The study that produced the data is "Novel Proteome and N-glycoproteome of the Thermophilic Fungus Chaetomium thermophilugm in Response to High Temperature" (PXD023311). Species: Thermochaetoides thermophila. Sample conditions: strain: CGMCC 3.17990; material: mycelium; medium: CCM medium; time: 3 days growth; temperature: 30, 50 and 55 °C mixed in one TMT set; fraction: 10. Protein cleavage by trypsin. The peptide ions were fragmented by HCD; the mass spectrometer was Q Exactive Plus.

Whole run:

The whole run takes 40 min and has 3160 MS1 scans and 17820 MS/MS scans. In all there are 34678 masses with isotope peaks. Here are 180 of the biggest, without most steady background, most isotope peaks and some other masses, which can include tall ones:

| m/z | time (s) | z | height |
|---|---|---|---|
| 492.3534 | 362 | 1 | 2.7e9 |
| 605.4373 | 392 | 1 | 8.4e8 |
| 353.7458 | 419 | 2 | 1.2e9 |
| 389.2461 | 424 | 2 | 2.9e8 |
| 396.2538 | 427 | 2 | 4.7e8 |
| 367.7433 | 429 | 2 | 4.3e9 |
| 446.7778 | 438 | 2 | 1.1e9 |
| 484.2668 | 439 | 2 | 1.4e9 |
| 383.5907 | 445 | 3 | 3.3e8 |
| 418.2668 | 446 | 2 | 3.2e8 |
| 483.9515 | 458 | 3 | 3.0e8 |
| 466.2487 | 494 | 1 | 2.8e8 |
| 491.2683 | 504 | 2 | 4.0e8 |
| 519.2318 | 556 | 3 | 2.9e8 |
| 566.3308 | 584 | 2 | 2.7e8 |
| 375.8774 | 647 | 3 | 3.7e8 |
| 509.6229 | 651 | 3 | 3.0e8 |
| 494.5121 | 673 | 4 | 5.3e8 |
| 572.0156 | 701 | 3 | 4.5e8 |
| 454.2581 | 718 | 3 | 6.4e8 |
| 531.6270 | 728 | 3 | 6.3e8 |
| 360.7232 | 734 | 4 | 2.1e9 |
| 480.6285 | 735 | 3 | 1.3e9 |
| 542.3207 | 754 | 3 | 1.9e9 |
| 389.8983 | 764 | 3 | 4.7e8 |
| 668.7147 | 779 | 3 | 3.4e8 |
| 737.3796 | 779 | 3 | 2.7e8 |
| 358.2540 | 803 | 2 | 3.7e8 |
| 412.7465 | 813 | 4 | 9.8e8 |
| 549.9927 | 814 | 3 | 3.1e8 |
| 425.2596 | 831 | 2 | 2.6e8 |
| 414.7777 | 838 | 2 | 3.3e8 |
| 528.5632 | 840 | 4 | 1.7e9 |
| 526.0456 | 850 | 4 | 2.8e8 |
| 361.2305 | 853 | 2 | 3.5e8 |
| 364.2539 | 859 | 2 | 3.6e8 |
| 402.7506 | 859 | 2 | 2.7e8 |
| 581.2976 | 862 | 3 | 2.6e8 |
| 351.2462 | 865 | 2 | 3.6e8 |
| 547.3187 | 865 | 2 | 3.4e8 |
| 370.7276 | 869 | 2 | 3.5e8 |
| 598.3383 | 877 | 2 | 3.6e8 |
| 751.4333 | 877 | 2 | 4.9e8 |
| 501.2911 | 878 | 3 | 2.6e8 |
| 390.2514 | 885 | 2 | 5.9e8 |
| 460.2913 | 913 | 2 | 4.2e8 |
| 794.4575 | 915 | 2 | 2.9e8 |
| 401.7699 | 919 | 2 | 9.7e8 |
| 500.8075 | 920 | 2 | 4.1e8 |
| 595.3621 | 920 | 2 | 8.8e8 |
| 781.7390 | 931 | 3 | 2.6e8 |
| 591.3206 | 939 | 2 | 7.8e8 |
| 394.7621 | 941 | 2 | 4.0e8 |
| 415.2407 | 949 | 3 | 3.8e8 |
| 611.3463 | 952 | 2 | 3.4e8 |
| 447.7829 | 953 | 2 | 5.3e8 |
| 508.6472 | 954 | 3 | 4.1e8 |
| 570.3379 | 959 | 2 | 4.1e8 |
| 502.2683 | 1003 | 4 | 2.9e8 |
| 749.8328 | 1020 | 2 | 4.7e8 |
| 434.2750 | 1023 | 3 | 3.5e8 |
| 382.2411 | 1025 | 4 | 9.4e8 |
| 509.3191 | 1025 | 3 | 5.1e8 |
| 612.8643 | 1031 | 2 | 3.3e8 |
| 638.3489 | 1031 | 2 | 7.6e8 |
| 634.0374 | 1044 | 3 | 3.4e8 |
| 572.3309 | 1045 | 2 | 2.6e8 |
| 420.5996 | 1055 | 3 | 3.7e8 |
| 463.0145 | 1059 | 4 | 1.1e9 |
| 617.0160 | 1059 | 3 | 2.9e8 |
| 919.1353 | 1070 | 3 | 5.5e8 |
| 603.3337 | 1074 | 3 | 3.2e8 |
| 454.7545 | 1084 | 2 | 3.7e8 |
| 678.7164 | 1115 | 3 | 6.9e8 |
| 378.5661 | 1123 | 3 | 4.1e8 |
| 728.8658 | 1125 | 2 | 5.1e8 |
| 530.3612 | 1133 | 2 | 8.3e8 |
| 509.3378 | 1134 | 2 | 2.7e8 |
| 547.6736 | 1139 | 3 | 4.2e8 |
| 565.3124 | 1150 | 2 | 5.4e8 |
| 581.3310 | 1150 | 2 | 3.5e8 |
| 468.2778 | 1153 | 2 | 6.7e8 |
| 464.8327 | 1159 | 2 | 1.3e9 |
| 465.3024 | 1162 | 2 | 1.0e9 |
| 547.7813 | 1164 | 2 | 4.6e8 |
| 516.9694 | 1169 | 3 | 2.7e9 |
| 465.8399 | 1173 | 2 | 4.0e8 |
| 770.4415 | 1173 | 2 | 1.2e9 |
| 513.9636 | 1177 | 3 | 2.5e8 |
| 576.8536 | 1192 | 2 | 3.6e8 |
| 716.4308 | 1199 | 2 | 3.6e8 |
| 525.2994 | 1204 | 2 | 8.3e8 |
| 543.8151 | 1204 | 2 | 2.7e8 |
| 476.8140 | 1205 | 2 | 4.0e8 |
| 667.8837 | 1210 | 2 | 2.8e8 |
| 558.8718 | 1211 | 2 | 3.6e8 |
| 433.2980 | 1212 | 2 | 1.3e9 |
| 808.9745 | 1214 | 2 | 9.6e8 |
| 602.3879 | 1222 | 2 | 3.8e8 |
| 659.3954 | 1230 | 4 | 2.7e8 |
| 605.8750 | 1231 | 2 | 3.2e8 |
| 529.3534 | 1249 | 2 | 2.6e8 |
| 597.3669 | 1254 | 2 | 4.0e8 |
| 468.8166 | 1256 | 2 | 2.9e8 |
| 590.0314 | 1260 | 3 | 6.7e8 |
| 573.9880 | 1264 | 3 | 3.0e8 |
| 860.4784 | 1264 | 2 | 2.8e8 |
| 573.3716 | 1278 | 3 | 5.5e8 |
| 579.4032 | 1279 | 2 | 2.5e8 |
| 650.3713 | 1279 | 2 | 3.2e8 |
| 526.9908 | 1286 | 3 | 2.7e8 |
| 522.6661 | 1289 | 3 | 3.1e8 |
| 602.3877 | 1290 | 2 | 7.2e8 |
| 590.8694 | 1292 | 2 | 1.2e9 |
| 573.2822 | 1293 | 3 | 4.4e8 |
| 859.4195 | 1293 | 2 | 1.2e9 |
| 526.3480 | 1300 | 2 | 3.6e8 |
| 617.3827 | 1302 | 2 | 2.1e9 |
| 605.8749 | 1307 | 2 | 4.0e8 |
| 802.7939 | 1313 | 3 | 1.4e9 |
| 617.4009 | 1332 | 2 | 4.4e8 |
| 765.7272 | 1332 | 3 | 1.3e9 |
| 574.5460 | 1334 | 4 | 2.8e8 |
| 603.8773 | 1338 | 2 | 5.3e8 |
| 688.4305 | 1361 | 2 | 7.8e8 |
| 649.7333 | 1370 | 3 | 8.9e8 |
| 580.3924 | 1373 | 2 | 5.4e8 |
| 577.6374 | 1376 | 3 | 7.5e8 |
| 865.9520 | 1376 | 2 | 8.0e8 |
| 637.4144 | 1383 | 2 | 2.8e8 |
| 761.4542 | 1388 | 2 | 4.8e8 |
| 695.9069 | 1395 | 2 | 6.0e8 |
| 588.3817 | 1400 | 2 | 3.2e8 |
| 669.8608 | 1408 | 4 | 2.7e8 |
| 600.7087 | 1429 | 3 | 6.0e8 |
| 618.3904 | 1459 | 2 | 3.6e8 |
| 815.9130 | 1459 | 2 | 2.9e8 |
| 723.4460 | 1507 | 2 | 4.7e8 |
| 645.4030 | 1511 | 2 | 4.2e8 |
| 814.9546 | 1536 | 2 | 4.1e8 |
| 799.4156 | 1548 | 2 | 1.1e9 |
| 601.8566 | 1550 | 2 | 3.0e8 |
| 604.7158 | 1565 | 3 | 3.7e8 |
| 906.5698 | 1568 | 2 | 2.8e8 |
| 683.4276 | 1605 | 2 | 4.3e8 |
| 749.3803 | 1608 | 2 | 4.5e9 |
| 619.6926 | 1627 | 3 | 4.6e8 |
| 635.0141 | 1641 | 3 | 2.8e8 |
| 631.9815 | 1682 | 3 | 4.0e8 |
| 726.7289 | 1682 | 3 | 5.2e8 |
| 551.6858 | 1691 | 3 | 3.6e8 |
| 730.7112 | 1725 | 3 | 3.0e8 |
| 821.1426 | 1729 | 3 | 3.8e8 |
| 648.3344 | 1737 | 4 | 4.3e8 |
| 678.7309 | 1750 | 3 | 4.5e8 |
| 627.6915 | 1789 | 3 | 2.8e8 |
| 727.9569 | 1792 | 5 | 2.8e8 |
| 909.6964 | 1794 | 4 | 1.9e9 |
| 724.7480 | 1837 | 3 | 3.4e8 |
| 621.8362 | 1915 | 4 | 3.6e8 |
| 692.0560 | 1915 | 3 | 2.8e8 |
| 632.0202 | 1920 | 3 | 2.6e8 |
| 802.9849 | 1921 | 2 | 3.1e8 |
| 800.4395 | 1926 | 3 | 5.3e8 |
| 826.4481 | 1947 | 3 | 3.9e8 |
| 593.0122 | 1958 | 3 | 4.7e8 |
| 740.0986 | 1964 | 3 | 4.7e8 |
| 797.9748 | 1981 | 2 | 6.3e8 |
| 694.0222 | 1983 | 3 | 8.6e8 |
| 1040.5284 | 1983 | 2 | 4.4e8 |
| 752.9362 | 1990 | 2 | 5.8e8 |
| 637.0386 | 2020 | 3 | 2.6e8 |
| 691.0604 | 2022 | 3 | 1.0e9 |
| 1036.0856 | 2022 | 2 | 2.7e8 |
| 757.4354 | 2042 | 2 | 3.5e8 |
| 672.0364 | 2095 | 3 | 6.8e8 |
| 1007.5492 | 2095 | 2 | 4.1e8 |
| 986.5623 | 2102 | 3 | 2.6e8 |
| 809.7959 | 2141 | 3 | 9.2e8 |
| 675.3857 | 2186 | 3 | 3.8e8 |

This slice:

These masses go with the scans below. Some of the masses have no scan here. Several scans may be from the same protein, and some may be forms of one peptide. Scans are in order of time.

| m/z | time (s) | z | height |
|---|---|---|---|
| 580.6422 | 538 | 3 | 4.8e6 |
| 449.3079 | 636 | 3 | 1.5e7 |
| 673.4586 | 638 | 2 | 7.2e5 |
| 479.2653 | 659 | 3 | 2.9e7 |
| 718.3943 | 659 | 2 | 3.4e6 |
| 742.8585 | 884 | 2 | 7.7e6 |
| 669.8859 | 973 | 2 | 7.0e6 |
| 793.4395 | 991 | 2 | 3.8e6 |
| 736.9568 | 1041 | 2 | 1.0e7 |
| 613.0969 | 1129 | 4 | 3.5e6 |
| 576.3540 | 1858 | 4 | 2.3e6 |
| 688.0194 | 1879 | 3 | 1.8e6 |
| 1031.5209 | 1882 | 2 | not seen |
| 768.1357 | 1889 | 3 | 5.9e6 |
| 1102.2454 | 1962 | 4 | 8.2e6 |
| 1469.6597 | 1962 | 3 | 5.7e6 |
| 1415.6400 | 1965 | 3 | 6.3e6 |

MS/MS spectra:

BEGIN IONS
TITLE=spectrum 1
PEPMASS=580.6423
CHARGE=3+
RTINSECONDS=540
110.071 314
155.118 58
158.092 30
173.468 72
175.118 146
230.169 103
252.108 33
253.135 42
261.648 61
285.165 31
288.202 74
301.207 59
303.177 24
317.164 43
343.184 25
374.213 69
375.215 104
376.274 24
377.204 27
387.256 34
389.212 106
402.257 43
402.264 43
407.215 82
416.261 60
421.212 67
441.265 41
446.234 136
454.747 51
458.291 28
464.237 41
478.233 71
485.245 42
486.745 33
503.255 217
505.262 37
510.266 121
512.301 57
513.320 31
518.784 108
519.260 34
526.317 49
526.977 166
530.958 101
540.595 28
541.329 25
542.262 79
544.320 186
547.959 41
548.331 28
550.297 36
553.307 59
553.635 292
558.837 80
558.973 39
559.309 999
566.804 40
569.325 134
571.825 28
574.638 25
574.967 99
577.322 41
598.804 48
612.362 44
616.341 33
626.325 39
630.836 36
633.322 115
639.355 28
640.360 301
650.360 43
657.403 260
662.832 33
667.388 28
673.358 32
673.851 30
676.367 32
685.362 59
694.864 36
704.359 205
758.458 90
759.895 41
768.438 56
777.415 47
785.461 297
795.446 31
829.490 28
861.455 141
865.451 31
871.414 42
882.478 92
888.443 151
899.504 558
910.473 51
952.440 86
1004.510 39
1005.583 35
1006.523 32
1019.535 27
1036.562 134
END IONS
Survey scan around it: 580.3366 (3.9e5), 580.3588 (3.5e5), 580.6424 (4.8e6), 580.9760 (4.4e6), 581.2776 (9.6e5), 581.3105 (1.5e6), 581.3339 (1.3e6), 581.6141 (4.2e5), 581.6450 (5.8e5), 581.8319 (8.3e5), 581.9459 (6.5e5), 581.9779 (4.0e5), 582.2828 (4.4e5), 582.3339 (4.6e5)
Matched peaks: 110.071 -> immonium H | 158.092 -> y1-NH3 | 175.118 -> y1 | 230.169 -> intact tag | 288.202 -> y2 | 377.204 -> b1 | 416.261 -> y3 | 421.212 -> b5²⁺ | 441.265 -> b2-CH4SO | 478.233 -> b6²⁺ | 505.262 -> b2 | 518.784 -> y8²⁺ | 542.262 -> b7²⁺ | 544.320 -> y4 | 559.309 -> p-CH4SO³⁺ | 569.325 -> b3-CH4SO | 574.638 -> p-H2O³⁺ | 574.967 -> p-NH3³⁺ | 598.804 -> b8²⁺ | 633.322 -> b3 | 640.360 -> b4-CH4SO | 657.403 -> y5 | 662.832 -> b9²⁺ | 673.851 -> y11-NH3²⁺ | 676.367 -> a4 | 704.359 -> b4 | 768.438 -> y6-NH3 | 777.415 -> b5-CH4SO | 785.461 -> y6 | 882.478 -> y7-NH3 | 899.504 -> y7 | 1019.535 -> y8-NH3 | 1036.562 -> y8
Best match: [TMT6plex]-M[Oxidation]QQAHNQLQQIR
Confidence in the match: 99%
Runners-up: n/a
From: Mediator of RNA polymerase II transcription subunit 18 (MED18, G0RYQ4, Chaetomium thermophilum)

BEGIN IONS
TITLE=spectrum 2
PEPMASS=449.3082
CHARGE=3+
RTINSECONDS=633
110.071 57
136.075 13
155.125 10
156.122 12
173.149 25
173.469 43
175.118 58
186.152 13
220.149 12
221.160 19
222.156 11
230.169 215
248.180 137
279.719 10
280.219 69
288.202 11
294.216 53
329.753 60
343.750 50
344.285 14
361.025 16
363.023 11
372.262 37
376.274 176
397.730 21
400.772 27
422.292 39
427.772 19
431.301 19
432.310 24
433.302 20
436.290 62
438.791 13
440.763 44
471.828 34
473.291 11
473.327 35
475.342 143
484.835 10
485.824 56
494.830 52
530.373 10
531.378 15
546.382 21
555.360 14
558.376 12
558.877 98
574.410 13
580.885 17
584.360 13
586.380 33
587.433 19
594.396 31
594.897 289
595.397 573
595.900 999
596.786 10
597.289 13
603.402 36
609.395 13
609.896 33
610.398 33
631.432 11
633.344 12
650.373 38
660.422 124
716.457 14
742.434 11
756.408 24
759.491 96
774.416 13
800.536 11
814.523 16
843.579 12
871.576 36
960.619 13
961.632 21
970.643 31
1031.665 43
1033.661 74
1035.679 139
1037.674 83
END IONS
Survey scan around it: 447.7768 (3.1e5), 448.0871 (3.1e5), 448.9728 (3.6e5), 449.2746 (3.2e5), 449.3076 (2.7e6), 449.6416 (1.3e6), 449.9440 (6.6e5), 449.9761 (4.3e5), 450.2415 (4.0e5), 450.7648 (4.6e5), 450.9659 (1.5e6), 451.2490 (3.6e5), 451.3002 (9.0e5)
Matched peaks: 230.169 -> intact tag | 294.216 -> b1²⁺ | 343.750 -> b2²⁺ | 372.262 -> b3²⁺ | 376.274 -> y1 | 400.772 -> b4²⁺ | 436.290 -> b5²⁺ | 475.342 -> y2 | 485.824 -> b6²⁺ | 546.382 -> y3 | 586.380 -> y4-NH3 | 603.402 -> y4 | 660.422 -> y5 | 759.491 -> y6 | 800.536 -> b4 | 843.579 -> a5 | 871.576 -> b5 | 970.643 -> b6
Best match: [TMT6plex]-K[TMT6plex]VGGAVK[TMT6plex]
Confidence in the match: 99%
Runners-up: n/a
From: Putative cell wall protein (CTHT_0063570, G0SEF6, Chaetomium thermophilum)

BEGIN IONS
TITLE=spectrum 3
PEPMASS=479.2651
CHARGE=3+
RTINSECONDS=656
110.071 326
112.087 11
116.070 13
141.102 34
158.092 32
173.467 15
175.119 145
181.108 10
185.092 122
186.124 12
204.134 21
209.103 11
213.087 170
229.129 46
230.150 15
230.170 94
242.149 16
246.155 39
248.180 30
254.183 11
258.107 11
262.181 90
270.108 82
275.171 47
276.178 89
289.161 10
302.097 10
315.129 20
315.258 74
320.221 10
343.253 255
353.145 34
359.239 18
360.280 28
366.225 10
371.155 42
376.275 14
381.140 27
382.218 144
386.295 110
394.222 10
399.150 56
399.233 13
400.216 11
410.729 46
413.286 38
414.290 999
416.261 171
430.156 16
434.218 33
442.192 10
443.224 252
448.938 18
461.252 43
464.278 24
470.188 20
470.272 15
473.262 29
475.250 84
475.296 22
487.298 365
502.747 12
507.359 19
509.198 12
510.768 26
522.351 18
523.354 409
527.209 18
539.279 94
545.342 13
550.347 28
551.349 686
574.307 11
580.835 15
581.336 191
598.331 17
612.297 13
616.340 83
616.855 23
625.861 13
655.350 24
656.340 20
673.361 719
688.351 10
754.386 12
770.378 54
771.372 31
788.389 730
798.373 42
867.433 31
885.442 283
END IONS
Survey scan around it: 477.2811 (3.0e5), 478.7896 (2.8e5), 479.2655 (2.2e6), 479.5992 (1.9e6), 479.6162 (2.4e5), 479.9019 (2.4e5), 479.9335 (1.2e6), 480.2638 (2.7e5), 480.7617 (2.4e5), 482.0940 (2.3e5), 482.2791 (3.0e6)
Matched peaks: 110.071 -> immonium H | 112.087 -> immonium R-NH3 | 158.092 -> y1-NH3 | 175.119 -> y1 | 181.108 -> AH-CO internal | 185.092 -> PD-CO internal | 209.103 -> AH internal | 213.087 -> PD internal | 229.129 -> y2-NH3 | 230.170 -> intact tag | 242.149 -> AGI internal | 246.155 -> y2 | 258.107 -> GEA internal | 270.108 -> PDG internal | 276.178 -> b3²⁺ | 302.097 -> DGE internal | 315.129 -> GEAG internal | 315.258 -> a1 | 343.253 -> b1 | 359.239 -> y3 | 382.218 -> b5²⁺ | 386.295 -> a2 | 399.150 -> PDGE internal | 399.233 -> y4-NH3 | 410.729 -> b6²⁺ | 414.290 -> b2 | 416.261 -> y4 | 434.218 -> y9-H2O²⁺ | 443.224 -> y9²⁺ | 470.188 -> PDGEA internal | 470.272 -> y5-NH3 | 473.262 -> p-H2O³⁺ | 475.250 -> b7²⁺ | 487.298 -> y5 | 502.747 -> y10-H2O²⁺ | 510.768 -> b8²⁺ | 523.354 -> a3 | 527.209 -> PDGEAG internal | 539.279 -> b9²⁺ | 551.349 -> b3 | 598.331 -> y6-H2O | 616.340 -> y6 | 655.350 -> y7-H2O | 656.340 -> y7-NH3 | 673.361 -> y7 | 770.378 -> y8-H2O | 788.389 -> y8 | 867.433 -> y9-H2O | 885.442 -> y9
Best match: [TMT6plex]-LAHPDGEAGIAR
Confidence in the match: 99%
Runners-up: n/a
From: L-lactate dehydrogenase (cytochrome) (CTHT_0003700, G0RZP5, Chaetomium thermophilum)

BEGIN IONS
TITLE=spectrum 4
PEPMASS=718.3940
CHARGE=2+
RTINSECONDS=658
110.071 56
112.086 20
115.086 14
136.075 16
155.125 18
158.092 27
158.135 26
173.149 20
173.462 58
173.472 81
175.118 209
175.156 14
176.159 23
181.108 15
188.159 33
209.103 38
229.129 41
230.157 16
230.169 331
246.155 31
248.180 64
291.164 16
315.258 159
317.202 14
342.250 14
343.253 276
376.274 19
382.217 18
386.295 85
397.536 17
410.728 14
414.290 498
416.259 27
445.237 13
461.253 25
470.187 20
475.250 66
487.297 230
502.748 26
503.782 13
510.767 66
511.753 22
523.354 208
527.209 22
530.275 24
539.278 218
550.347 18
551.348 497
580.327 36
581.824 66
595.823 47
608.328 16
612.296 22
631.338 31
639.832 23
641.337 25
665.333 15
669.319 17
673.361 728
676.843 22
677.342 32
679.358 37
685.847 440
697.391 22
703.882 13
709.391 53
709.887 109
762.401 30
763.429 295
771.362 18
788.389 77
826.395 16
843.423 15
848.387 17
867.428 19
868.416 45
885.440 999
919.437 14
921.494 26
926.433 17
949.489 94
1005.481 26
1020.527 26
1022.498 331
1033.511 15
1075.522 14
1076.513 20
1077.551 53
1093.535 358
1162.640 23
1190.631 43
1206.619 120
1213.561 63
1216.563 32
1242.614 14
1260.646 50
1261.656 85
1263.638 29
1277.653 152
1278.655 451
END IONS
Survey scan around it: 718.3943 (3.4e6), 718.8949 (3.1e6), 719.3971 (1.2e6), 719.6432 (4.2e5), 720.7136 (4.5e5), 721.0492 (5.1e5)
Same neutral mass as scan 3, in a different charge state and at about the same time. The peaks in common include scan 3's b9²⁺, y1, y2, y4, y5, y7, y8 and y9.
Matched peaks: 110.071 -> immonium H | 112.086 -> immonium R-NH3 | 158.092 -> y1-NH3 | 175.118 -> y1 | 181.108 -> AH-CO internal | 209.103 -> AH internal | 229.129 -> y2-NH3 | 230.169 -> intact tag | 246.155 -> y2 | 315.258 -> a1 | 343.253 -> b1 | 386.295 -> a2 | 410.728 -> b6²⁺ | 414.290 -> b2 | 416.259 -> y4 | 470.187 -> PDGEA internal | 475.250 -> b7²⁺ | 487.297 -> y5 | 502.748 -> y10-H2O²⁺ | 510.767 -> b8²⁺ | 511.753 -> y10²⁺ | 523.354 -> a3 | 527.209 -> PDGEAG internal | 530.275 -> b9-H2O²⁺ | 539.278 -> b9²⁺ | 551.348 -> b3 | 595.823 -> b10²⁺ | 631.338 -> b11²⁺ | 673.361 -> y7 | 709.391 -> p-H2O²⁺ | 709.887 -> p-NH3²⁺ | 763.429 -> b5 | 771.362 -> y8-NH3 | 788.389 -> y8 | 867.428 -> y9-H2O | 868.416 -> y9-NH3 | 885.440 -> y9 | 921.494 -> a7 | 949.489 -> b7 | 1020.527 -> b8 | 1022.498 -> y10 | 1075.522 -> y11-H2O | 1076.513 -> y11-NH3 | 1077.551 -> b9 | 1093.535 -> y11 | 1162.640 -> a10 | 1190.631 -> b10
Best match: [TMT6plex]-LAHPDGEAGIAR
Confidence in the match: 99%
Runners-up: n/a
From: L-lactate dehydrogenase (cytochrome) (CTHT_0003700, G0RZP5, Chaetomium thermophilum)

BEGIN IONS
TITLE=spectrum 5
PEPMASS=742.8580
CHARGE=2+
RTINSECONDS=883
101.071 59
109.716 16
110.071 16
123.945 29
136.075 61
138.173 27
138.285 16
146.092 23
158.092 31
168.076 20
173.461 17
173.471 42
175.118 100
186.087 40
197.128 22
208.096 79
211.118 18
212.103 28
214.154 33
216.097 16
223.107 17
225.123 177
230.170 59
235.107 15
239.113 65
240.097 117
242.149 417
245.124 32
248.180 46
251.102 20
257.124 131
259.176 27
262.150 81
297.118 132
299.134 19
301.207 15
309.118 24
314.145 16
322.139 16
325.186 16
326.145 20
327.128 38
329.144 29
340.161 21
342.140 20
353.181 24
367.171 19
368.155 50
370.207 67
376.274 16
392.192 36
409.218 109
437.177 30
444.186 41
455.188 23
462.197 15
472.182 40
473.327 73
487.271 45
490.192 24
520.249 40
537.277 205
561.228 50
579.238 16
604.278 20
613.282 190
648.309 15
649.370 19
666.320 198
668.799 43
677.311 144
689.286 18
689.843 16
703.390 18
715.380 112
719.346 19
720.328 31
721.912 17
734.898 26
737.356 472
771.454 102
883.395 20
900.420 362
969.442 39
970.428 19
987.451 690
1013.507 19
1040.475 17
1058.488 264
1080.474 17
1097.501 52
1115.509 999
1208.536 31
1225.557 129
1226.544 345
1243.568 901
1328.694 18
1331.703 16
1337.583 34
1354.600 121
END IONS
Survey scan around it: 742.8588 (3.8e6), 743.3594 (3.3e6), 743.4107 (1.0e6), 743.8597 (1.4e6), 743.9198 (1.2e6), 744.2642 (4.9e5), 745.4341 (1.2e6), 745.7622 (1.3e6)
Matched peaks: 101.071 -> immonium Q | 136.075 -> immonium Y | 158.092 -> y1-NH3 | 175.118 -> y1 | 186.087 -> QG internal | 214.154 -> a2 | 216.097 -> GAS internal | 223.107 -> SY-CO internal | 225.123 -> b2-NH3 | 235.107 -> YA internal | 242.149 -> b2 | 245.124 -> y2-NH3 | 251.102 -> SY internal | 257.124 -> QQ internal | 262.150 -> y2 | 314.145 -> QQG internal | 322.139 -> ASY internal | 329.144 -> AEQ internal | 353.181 -> b3-NH3 | 370.207 -> b3 | 392.192 -> y3-NH3 | 409.218 -> y3 | 520.249 -> y4-NH3 | 537.277 -> y4 | 613.282 -> y11-H2O²⁺ | 648.309 -> y5-H2O | 666.320 -> y5 | 677.311 -> y12-H2O²⁺ | 719.346 -> y6-H2O | 720.328 -> y6-NH3 | 737.356 -> y6 | 883.395 -> y7-NH3 | 900.420 -> y7 | 969.442 -> y8-H2O | 970.428 -> y8-NH3 | 987.451 -> y8 | 1040.475 -> y9-H2O | 1058.488 -> y9 | 1097.501 -> y10-H2O | 1115.509 -> y10 | 1225.557 -> y11-H2O | 1226.544 -> y11-NH3 | 1243.568 -> y11 | 1354.600 -> y12-NH3
Best match: LQQGASYAEQFSR
Confidence in the match: 99%
Runners-up: n/a
From: Bys1 family protein (CTHT_0027570, G0S763, Chaetomium thermophilum)

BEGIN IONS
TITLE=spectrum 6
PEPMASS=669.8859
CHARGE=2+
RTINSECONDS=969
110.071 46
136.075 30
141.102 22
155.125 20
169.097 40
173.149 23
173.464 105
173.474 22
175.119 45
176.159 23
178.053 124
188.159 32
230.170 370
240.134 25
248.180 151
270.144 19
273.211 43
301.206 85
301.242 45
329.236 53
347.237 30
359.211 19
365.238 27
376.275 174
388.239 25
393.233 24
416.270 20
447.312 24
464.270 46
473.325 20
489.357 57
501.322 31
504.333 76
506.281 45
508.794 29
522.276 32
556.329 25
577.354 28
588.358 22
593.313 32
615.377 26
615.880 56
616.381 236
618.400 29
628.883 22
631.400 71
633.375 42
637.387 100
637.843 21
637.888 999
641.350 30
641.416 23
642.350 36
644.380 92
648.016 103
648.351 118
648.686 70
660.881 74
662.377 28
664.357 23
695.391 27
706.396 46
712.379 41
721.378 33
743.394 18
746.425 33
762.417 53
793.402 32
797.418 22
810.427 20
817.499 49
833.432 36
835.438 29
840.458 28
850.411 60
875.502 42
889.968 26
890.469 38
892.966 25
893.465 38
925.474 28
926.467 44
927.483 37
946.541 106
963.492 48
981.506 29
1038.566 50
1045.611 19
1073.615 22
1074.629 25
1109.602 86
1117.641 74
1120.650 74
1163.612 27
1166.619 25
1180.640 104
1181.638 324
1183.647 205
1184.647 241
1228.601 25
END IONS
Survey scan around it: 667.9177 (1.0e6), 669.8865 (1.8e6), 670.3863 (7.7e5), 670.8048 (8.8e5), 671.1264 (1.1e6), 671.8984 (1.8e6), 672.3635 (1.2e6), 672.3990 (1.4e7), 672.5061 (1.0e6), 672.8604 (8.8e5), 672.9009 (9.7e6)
Matched peaks: 136.075 -> immonium Y | 230.170 -> intact tag | 273.211 -> a1 | 301.206 -> b1 | 376.275 -> y1 | 464.270 -> b2 | 504.333 -> y2 | 577.354 -> b3 | 633.375 -> y3 | 660.881 -> p-H2O²⁺ | 706.396 -> b4 | 762.417 -> y4 | 835.438 -> b5 | 875.502 -> y5 | 963.492 -> b6 | 1038.566 -> y6
Best match: [TMT6plex]-AYLEEQK[TMT6plex]
Confidence in the match: 90%
Runners-up: n/a
From: Pre-mRNA-splicing factor 18 (CTHT_0024370, G0S5D0, Chaetomium thermophilum)

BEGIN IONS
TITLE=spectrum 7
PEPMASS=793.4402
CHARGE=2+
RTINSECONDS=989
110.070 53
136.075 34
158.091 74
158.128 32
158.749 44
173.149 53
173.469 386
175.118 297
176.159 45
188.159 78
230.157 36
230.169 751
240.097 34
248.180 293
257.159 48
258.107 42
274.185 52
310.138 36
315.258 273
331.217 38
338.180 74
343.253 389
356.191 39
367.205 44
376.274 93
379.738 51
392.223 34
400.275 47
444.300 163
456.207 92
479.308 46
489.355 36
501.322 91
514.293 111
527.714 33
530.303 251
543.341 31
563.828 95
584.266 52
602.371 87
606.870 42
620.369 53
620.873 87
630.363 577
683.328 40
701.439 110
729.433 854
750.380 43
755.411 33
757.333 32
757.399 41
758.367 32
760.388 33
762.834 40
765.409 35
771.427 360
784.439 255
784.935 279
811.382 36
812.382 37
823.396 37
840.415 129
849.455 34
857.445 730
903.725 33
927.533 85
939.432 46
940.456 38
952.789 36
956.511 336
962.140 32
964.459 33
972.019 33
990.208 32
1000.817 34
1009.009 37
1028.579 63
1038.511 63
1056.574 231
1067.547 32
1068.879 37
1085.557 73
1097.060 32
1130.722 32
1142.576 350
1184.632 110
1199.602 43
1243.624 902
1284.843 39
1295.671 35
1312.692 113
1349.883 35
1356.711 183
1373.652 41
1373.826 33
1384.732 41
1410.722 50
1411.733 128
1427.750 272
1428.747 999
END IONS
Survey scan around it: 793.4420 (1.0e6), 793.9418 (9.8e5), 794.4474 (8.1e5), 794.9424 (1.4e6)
Matched peaks: 158.091 -> y1-NH3 | 175.118 -> y1 | 230.169 -> intact tag | 240.097 -> EQ-H2O internal | 257.159 -> y2-NH3 | 258.107 -> EQ internal | 274.185 -> y2 | 315.258 -> a1 | 343.253 -> b1 | 356.191 -> QQV internal | 444.300 -> b2 | 456.207 -> PTEQ internal | 501.322 -> b3 | 530.303 -> y4 | 584.266 -> PTEQQ internal | 602.371 -> a4 | 630.363 -> b4 | 701.439 -> a5 | 729.433 -> b5 | 760.388 -> y6 | 784.439 -> p-H2O²⁺ | 784.935 -> p-H2O²⁺ 13C | 840.415 -> y7-NH3 | 857.445 -> y7 | 927.533 -> b7 | 956.511 -> y8 | 1028.579 -> a8 | 1056.574 -> b8 | 1067.547 -> y9-H2O | 1085.557 -> y9 | 1142.576 -> y10 | 1184.632 -> b9 | 1243.624 -> y11 | 1295.671 -> b10-NH3 | 1312.692 -> b10
Best match: [TMT6plex]-LTGEVPTEQQVR
Confidence in the match: 99%
Runners-up: n/a
From: Citrate synthase (CTHT_0008530, G0S029, Chaetomium thermophilum)

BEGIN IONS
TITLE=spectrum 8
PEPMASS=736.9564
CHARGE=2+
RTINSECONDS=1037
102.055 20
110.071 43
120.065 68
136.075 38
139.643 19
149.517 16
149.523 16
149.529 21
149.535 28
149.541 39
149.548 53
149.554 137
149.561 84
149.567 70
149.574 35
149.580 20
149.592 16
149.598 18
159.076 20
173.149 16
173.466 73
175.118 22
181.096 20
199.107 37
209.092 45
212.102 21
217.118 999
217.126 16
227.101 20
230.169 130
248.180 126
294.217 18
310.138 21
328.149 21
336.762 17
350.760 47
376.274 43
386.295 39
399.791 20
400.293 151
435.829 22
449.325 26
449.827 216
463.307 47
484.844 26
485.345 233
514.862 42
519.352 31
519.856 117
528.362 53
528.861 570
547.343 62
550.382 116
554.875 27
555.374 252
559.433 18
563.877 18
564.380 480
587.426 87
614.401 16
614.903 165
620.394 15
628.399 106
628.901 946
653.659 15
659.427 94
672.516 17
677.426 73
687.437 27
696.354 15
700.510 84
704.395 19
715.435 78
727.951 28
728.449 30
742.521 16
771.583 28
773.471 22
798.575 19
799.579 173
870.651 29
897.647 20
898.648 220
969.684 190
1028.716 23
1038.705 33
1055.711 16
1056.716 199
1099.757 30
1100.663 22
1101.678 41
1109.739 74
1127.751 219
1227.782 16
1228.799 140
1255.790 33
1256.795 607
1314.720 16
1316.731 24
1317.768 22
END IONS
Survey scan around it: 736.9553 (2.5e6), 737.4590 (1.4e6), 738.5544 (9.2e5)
Matched peaks: 102.055 -> y1-H2O | 120.065 -> y1 | 159.076 -> AS internal | 199.107 -> y2-H2O | 209.092 -> EP-H2O internal | 217.118 -> y2 | 227.101 -> EP internal | 230.169 -> intact tag | 328.149 -> y3-H2O | 485.345 -> b5²⁺ | 519.856 -> b6-H2O²⁺ | 528.861 -> b6²⁺ | 555.374 -> b7-H2O²⁺ | 559.433 -> a1 | 564.380 -> b7²⁺ | 587.426 -> b1 | 628.901 -> b8²⁺ | 672.516 -> a2 | 677.426 -> b9²⁺ | 700.510 -> b2 | 727.951 -> p-H2O²⁺ | 728.449 -> p-NH3²⁺ | 771.583 -> a3 | 799.579 -> b3 | 870.651 -> a4 | 898.648 -> b4 | 969.684 -> b5 | 1028.716 -> a6 | 1038.705 -> b6-H2O | 1056.716 -> b6 | 1099.757 -> a7 | 1109.739 -> b7-H2O | 1127.751 -> b7 | 1228.799 -> a8 | 1256.795 -> b8
Best match: [TMT6plex]-K[TMT6plex]LVVASAEPT
Confidence in the match: 99%
Runners-up: n/a
From: Bys1 family protein (CTHT_0027570, G0S763, Chaetomium thermophilum)

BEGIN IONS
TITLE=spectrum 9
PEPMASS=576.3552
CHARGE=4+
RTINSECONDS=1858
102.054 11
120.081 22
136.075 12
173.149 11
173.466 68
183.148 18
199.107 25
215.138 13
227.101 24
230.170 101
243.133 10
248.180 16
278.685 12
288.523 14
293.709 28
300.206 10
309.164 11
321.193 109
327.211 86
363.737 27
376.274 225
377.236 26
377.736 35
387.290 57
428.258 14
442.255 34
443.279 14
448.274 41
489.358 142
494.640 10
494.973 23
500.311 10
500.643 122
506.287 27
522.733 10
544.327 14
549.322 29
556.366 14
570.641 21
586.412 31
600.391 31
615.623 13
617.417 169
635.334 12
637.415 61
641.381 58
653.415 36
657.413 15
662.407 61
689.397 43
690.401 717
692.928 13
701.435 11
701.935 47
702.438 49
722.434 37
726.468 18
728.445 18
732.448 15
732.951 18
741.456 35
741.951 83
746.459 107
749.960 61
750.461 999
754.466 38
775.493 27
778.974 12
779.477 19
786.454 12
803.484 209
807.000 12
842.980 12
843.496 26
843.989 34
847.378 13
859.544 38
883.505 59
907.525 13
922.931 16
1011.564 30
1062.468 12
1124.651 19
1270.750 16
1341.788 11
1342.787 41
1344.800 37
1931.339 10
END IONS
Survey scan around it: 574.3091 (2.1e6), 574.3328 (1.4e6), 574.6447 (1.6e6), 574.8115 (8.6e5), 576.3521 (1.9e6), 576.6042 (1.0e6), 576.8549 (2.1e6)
Matched peaks: 102.054 -> immonium E | 120.081 -> immonium F | 215.138 -> EL-CO internal | 230.170 -> intact tag | 243.133 -> EL internal | 376.274 -> y1 | 377.236 -> b1 | 448.274 -> b2 | 489.358 -> y2 | 500.643 -> y8³⁺ | 544.327 -> E[Carbamidomethyl]K[TMT6plex] internal | 549.322 -> a3 | 600.391 -> y3-NH3 | 617.417 -> y3 | 641.381 -> PE[Carbamidomethyl]K[TMT6plex] internal | 657.413 -> E[Carbamidomethyl]K[TMT6plex]I internal | 662.407 -> a4 | 690.401 -> b4 | 692.928 -> y7-H2O²⁺ | 701.935 -> y7²⁺ | 702.438 -> y7²⁺ 13C | 722.434 -> b8²⁺ | 728.445 -> y4-H2O | 741.456 -> y8-H2O²⁺ | 741.951 -> y8-NH3²⁺ | 746.459 -> y4 | 750.461 -> y8²⁺ | 754.466 -> LPE[Carbamidomethyl]K[TMT6plex] internal | 775.493 -> a5 | 778.974 -> b9²⁺ | 779.477 -> b9²⁺ 13C | 786.454 -> E[Carbamidomethyl]K[TMT6plex]IE internal | 803.484 -> b5 | 807.000 -> y9²⁺ | 843.496 -> b10²⁺ | 859.544 -> y5 | 883.505 -> PE[Carbamidomethyl]K[TMT6plex]IE internal | 907.525 -> b11²⁺ | 1011.564 -> PE[Carbamidomethyl]K[TMT6plex]IEQ internal
Best match: [TMT6plex]-FAELLPE[Carbamidomethyl]K[TMT6plex]IEQIK[TMT6plex]
Confidence in the match: 75%
Runners-up: n/a
From: Citrate synthase (CTHT_0008530, G0S029, Chaetomium thermophilum), if the peptide is right

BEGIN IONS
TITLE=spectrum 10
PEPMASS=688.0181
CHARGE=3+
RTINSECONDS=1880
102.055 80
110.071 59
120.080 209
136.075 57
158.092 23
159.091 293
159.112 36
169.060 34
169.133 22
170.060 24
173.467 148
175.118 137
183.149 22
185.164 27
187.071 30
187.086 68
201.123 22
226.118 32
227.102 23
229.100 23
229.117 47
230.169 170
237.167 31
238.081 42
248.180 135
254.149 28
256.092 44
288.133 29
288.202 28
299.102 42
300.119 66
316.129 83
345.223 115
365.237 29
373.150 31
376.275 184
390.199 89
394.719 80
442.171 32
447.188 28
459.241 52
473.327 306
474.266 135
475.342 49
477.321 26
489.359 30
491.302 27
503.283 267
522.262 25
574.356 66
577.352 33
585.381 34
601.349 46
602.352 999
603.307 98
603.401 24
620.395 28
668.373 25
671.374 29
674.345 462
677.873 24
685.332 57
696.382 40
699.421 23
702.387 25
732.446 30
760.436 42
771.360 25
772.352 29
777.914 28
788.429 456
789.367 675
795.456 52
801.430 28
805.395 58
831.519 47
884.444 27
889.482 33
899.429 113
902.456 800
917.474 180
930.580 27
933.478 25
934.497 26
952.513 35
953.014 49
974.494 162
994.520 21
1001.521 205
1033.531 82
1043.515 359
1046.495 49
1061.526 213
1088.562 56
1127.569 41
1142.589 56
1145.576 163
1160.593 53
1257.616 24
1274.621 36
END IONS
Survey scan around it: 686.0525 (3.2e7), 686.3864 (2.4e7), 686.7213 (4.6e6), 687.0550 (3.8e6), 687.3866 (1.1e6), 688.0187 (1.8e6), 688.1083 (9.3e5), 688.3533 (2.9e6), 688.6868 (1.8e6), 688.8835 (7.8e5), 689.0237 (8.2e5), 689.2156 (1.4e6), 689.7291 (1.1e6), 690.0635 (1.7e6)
Matched peaks: 102.055 -> immonium E | 158.092 -> y1-NH3 | 159.091 -> immonium W | 169.060 -> EG-H2O internal | 175.118 -> y1 | 187.071 -> EG internal | 201.123 -> LD-CO internal | 229.117 -> LD internal | 230.169 -> intact tag | 288.133 -> WE-CO internal | 288.202 -> y2 | 316.129 -> WE internal | 345.223 -> y3 | 373.150 -> WEG internal | 390.199 -> b1 | 474.266 -> y4 | 503.283 -> b2 | 574.356 -> a3 | 602.352 -> b3 | 603.307 -> y5 | 674.345 -> y6 | 760.436 -> a4 | 771.360 -> y7-H2O | 772.352 -> y7-NH3 | 788.429 -> b4 | 789.367 -> y7 | 884.444 -> y8-H2O | 889.482 -> a5 | 902.456 -> y8 | 917.474 -> b5 | 974.494 -> b6 | 1001.521 -> y9 | 1033.531 -> a7 | 1043.515 -> b7-H2O | 1061.526 -> b7 | 1088.562 -> y10 | 1127.569 -> y11-H2O | 1142.589 -> b8-H2O | 1145.576 -> y11 | 1160.593 -> b8 | 1274.621 -> y12
Best match: [TMT6plex]-C[Carbamidomethyl]LVWEGSVLDAEEGIR
Confidence in the match: 99%
Runners-up: n/a
From: Citrate synthase (CTHT_0008530, G0S029, Chaetomium thermophilum)

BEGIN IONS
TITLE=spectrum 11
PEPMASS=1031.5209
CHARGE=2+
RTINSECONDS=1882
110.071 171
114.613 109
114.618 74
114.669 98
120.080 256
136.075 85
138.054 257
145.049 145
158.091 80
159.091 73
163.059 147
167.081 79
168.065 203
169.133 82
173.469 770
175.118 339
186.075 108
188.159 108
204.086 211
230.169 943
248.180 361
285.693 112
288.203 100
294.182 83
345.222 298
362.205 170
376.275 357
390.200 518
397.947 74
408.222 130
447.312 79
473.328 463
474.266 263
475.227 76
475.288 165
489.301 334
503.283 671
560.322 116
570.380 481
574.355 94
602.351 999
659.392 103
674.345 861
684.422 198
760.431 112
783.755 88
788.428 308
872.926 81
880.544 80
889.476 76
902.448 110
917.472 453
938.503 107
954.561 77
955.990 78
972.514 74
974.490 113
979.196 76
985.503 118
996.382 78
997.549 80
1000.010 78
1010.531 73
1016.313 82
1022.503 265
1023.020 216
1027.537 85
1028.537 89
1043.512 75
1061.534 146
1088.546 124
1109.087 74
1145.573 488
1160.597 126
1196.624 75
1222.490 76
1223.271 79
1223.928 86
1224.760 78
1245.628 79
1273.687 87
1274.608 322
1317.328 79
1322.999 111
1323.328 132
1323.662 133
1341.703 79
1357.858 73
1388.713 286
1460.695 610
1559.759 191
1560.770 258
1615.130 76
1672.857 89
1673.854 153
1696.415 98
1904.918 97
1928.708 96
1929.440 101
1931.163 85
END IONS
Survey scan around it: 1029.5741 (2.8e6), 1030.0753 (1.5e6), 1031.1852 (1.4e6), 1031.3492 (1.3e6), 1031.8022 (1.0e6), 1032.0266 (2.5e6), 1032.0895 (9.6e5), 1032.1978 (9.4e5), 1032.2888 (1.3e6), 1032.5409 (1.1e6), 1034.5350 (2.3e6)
The same neutral mass as scan 10, in a different charge state and at about the same time. The peaks in common include that scan's y2, y3, y4, y6, y8, y10, y11 and y12.
Matched peaks: 158.091 -> y1-NH3 | 159.091 -> immonium W | 175.118 -> y1 | 230.169 -> intact tag | 288.203 -> y2 | 345.222 -> y3 | 362.205 -> a1 | 390.200 -> b1 | 474.266 -> y4 | 475.288 -> a2 | 503.283 -> b2 | 574.355 -> a3 | 602.351 -> b3 | 674.345 -> y6 | 760.431 -> a4 | 788.428 -> b4 | 889.476 -> a5 | 902.448 -> y8 | 917.472 -> b5 | 974.490 -> b6 | 1022.503 -> p-H2O²⁺ | 1023.020 -> p-NH3²⁺ | 1043.512 -> b7-H2O | 1061.534 -> b7 | 1088.546 -> y10 | 1145.573 -> y11 | 1160.597 -> b8 | 1273.687 -> b9 | 1274.608 -> y12 | 1388.713 -> b10 | 1460.695 -> y13 | 1559.759 -> y14 | 1560.770 -> y14 13C | 1672.857 -> y15 | 1673.854 -> y15 13C
Best match: [TMT6plex]-C[Carbamidomethyl]LVWEGSVLDAEEGIR
Confidence in the match: 99%
Runners-up: n/a
From: Citrate synthase (CTHT_0008530, G0S029, Chaetomium thermophilum)

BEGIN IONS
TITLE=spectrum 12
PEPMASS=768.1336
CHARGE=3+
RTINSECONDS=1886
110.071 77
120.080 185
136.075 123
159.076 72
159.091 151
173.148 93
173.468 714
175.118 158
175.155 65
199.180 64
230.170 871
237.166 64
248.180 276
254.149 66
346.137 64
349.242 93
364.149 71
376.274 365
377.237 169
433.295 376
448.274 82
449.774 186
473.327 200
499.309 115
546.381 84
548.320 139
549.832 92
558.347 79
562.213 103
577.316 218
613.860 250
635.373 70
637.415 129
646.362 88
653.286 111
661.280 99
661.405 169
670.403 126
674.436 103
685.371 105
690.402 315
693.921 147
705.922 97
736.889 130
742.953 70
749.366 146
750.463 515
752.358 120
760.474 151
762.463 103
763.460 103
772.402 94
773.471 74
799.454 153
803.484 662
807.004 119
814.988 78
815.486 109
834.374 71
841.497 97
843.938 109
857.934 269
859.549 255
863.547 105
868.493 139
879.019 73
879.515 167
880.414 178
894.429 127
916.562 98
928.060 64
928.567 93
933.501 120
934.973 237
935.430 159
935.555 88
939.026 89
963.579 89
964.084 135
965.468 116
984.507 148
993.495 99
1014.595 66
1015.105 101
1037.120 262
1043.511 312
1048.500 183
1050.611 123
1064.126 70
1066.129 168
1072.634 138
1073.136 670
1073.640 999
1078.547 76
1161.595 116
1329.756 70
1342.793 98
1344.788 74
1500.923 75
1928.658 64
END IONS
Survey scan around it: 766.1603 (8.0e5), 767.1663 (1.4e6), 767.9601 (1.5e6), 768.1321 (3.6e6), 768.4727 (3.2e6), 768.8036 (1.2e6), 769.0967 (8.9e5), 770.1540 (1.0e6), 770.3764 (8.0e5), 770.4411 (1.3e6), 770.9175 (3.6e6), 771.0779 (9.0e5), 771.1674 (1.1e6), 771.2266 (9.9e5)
Matched peaks: none
Best match: unassigned

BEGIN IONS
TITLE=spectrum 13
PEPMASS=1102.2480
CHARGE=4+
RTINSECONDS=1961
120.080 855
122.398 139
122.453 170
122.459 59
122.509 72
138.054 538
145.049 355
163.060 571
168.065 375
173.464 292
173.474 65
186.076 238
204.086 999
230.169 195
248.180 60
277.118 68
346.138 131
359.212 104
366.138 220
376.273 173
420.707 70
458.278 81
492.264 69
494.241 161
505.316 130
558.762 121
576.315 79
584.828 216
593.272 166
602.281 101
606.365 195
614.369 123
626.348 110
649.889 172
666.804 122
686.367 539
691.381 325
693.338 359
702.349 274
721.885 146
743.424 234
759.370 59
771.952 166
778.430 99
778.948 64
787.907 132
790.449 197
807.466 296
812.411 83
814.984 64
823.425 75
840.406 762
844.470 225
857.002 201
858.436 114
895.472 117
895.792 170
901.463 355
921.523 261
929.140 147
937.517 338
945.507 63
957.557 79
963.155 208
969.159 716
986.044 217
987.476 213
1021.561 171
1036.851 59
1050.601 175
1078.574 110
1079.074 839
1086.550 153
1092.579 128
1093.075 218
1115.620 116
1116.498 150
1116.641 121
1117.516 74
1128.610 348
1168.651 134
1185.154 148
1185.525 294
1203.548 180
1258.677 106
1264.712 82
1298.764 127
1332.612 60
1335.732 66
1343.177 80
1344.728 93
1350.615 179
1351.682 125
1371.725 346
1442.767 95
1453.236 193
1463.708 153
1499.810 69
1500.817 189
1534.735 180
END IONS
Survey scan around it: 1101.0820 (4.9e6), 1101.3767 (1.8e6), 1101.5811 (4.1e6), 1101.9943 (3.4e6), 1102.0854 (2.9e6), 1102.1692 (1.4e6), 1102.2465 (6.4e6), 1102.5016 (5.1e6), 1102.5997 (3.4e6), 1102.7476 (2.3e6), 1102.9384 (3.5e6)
Matched peaks: 120.080 -> immonium F | 138.054 -> oxonium HexNAc fragment | 168.065 -> oxonium HexNAc-2H2O | 186.076 -> oxonium HexNAc-H2O | 204.086 -> oxonium HexNAc | 230.169 -> intact tag | 277.118 -> FE internal | 366.138 -> oxonium HexHexNAc | 376.273 -> y1 | 492.264 -> b2 | 505.316 -> y2 | 576.315 -> y8-NH3²⁺ | 584.828 -> y8²⁺ | 606.365 -> y3 | 693.338 -> b4 | 743.424 -> y4 | 812.411 -> a5 | 840.406 -> b5 | 844.470 -> y5 | 901.463 -> Y0³⁺ | 957.557 -> y6 | 969.159 -> Y1³⁺ | 987.476 -> b6 | 1036.851 -> Y2³⁺ | 1168.651 -> y8 | 1203.548 -> b8 | 1332.612 -> b9-H2O | 1335.732 -> y10-NH3 | 1350.615 -> b9 | 1351.682 -> Y0²⁺ | 1453.236 -> Y1²⁺ | 1463.708 -> b10 | 1534.735 -> b11
Best match: [TMT6plex]-FDSNFFESFIAPN[Glycan:HexNAc2Hex8]LTHTEK[TMT6plex] isolated at M+1
Confidence in the match: 90%
Runners-up: n/a
From: Putative cell wall protein (CTHT_0063570, G0SEF6, Chaetomium thermophilum)

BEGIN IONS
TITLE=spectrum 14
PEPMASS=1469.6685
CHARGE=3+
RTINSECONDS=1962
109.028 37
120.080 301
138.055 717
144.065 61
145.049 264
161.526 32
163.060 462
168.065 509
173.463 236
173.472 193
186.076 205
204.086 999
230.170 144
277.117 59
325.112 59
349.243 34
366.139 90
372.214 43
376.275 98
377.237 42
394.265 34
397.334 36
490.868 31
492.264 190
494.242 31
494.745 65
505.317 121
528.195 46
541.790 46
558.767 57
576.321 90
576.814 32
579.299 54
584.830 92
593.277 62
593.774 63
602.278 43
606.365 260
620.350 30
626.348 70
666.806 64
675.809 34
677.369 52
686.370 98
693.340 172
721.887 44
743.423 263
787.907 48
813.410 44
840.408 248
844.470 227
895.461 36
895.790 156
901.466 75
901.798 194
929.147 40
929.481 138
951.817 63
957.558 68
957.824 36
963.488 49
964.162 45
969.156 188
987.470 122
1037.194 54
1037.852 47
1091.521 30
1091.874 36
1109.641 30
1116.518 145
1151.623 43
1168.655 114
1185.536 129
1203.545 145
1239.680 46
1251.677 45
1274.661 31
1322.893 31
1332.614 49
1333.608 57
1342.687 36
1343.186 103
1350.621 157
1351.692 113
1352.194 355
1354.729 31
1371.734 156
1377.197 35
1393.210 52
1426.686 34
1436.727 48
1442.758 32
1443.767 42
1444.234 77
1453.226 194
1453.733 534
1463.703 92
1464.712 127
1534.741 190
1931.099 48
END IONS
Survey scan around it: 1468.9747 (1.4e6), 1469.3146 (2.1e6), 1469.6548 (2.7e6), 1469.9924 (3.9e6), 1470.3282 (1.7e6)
Matched peaks: 120.080 -> immonium F | 138.055 -> oxonium HexNAc fragment | 144.065 -> oxonium HexNAc fragment | 168.065 -> oxonium HexNAc-2H2O | 186.076 -> oxonium HexNAc-H2O | 204.086 -> oxonium HexNAc | 230.170 -> intact tag | 277.117 -> FE internal | 349.243 -> a1 | 366.139 -> oxonium HexHexNAc | 372.214 -> y4²⁺ | 376.275 -> y1 | 377.237 -> b1 | 492.264 -> b2 | 505.317 -> y2 | 528.195 -> oxonium Hex2HexNAc | 576.321 -> y8-NH3²⁺ | 579.299 -> b3 | 584.830 -> y8²⁺ | 606.365 -> y3 | 620.350 -> y9²⁺ | 693.340 -> b4 | 743.423 -> y4 | 840.408 -> b5 | 844.470 -> y5 | 901.466 -> Y0³⁺ | 901.798 -> Y0³⁺ 13C | 957.558 -> y6 | 969.156 -> Y1³⁺ | 987.470 -> b6 | 1116.518 -> b7 | 1151.623 -> y8-NH3 | 1168.655 -> y8 | 1185.536 -> b8-H2O | 1203.545 -> b8 | 1239.680 -> y9 | 1332.614 -> b9-H2O | 1333.608 -> b9-H2O 13C | 1350.621 -> b9 | 1351.692 -> Y0²⁺ | 1352.194 -> Y0²⁺ 13C | 1453.226 -> Y1²⁺ | 1453.733 -> Y1²⁺ 13C | 1463.703 -> b10 | 1464.712 -> b10 13C | 1534.741 -> b11
Best match: [TMT6plex]-FDSNFFESFIAPNLTHTEK[TMT6plex] with an N-glycan of about 1705 Da, composition not settled
Confidence in the match: 90%
Runners-up: n/a
From: Putative cell wall protein (CTHT_0063570, G0SEF6, Chaetomium thermophilum)

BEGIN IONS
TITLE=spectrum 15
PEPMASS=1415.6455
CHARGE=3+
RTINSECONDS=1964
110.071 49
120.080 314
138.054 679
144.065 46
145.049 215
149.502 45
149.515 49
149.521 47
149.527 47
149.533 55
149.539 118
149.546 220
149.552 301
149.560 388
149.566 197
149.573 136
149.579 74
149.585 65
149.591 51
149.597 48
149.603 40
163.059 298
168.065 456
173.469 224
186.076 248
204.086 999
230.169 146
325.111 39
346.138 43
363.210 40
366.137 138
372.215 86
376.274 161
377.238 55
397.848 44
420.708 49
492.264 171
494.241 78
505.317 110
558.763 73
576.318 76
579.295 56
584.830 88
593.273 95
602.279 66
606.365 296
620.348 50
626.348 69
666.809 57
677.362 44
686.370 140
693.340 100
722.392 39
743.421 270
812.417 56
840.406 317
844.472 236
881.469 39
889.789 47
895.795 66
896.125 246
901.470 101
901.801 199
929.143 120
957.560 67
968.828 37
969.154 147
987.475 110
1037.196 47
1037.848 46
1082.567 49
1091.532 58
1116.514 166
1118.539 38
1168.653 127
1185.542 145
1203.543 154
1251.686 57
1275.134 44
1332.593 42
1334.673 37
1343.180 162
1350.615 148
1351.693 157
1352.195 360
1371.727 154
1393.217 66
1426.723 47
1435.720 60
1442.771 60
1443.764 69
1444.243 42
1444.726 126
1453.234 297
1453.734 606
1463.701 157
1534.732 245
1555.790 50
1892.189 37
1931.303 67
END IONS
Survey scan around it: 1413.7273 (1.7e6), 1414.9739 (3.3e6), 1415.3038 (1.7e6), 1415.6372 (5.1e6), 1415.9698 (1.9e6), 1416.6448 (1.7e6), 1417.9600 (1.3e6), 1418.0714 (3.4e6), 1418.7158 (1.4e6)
Matched peaks: 110.071 -> immonium H | 120.080 -> immonium F | 138.054 -> oxonium HexNAc fragment | 144.065 -> oxonium HexNAc fragment | 168.065 -> oxonium HexNAc-2H2O | 186.076 -> oxonium HexNAc-H2O | 204.086 -> oxonium HexNAc | 230.169 -> intact tag | 363.210 -> y4-H2O²⁺ | 366.137 -> oxonium HexHexNAc | 372.215 -> y4²⁺ | 376.274 -> y1 | 377.238 -> b1 | 492.264 -> b2 | 505.317 -> y2 | 576.318 -> y8-NH3²⁺ | 579.295 -> b3 | 584.830 -> y8²⁺ | 606.365 -> y3 | 620.348 -> y9²⁺ | 693.340 -> b4 | 743.421 -> y4 | 812.417 -> a5 | 840.406 -> b5 | 844.472 -> y5 | 901.470 -> Y0³⁺ | 901.801 -> Y0³⁺ 13C | 957.560 -> y6 | 969.154 -> Y1³⁺ | 987.475 -> b6 | 1116.514 -> b7 | 1168.653 -> y8 | 1185.542 -> b8-H2O | 1203.543 -> b8 | 1332.593 -> b9-H2O | 1350.615 -> b9 | 1351.693 -> Y0²⁺ | 1352.195 -> Y0²⁺ 13C | 1453.234 -> Y1²⁺ | 1453.734 -> Y1²⁺ 13C | 1463.701 -> b10 | 1534.732 -> b11
Best match: [TMT6plex]-FDSNFFESFIAPN[Glycan:HexNAc2Hex7]LTHTEK[TMT6plex] isolated at M+2
Confidence in the match: 90%
Runners-up: n/a
From: Putative cell wall protein (CTHT_0063570, G0SEF6, Chaetomium thermophilum)

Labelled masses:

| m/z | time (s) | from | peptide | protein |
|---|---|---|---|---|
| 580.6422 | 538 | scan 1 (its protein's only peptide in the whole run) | [TMT6plex]-M[Oxidation]QQAHNQLQQIR | MED18 (rests on one peptide) |
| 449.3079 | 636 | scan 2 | [TMT6plex]-K[TMT6plex]VGGAVK[TMT6plex] | Putative cell wall protein (G0SEF6) |
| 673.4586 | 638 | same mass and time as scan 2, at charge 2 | [TMT6plex]-K[TMT6plex]VGGAVK[TMT6plex] | Putative cell wall protein (G0SEF6) |
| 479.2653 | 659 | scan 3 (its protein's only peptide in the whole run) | [TMT6plex]-LAHPDGEAGIAR | L-lactate dehydrogenase (cytochrome) (G0RZP5) (rests on one peptide) |
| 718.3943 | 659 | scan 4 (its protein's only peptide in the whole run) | [TMT6plex]-LAHPDGEAGIAR | L-lactate dehydrogenase (cytochrome) (G0RZP5) (rests on one peptide) |
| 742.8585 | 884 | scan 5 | LQQGASYAEQFSR | Bys1 family protein (G0S763) |
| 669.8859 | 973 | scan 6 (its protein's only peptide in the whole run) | [TMT6plex]-AYLEEQK[TMT6plex] | Pre-mRNA-splicing factor 18 (G0S5D0) (rests on one peptide) |
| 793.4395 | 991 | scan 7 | [TMT6plex]-LTGEVPTEQQVR | Citrate synthase (G0S029) |
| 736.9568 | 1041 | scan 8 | [TMT6plex]-K[TMT6plex]LVVASAEPT | Bys1 family protein (G0S763) |
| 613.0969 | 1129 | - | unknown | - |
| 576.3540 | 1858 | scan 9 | [TMT6plex]-FAELLPE[Carbamidomethyl]K[TMT6plex]IEQIK[TMT6plex] (uncertain) | Citrate synthase (G0S029), if the peptide is right |
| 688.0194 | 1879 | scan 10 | [TMT6plex]-C[Carbamidomethyl]LVWEGSVLDAEEGIR | Citrate synthase (G0S029) |
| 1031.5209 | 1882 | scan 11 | [TMT6plex]-C[Carbamidomethyl]LVWEGSVLDAEEGIR | Citrate synthase (G0S029) |
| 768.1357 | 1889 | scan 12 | unknown | - |
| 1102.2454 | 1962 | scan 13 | [TMT6plex]-FDSNFFESFIAPN[Glycan:HexNAc2Hex8]LTHTEK[TMT6plex] isolated at M+1 | Putative cell wall protein (G0SEF6) |
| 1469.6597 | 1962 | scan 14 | [TMT6plex]-FDSNFFESFIAPNLTHTEK[TMT6plex] plus an N-glycan near 1705 Da; its composition is open | Putative cell wall protein (G0SEF6) |
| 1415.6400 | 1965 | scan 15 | [TMT6plex]-FDSNFFESFIAPN[Glycan:HexNAc2Hex7]LTHTEK[TMT6plex] isolated at M+2 | Putative cell wall protein (G0SEF6) |

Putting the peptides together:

- Scans 2, 13, 14 and 15: 2 peptides of Putative cell wall protein (CTHT_0063570, G0SEF6, Chaetomium thermophilum). These scans cover residues 224-242 and 287-293 of its 400 residues.
- Scans 5 and 8: 2 peptides of Bys1 family protein (CTHT_0027570, G0S763, Chaetomium thermophilum). These scans cover residues 48-60 and 113-122 of its 155 residues.
- Scans 7, 10 and 11: 2 peptides of Citrate synthase (CTHT_0008530, G0S029, Chaetomium thermophilum). These scans cover residues 86-101 and 133-144 of its 473 residues. Scan 9 may belong here too.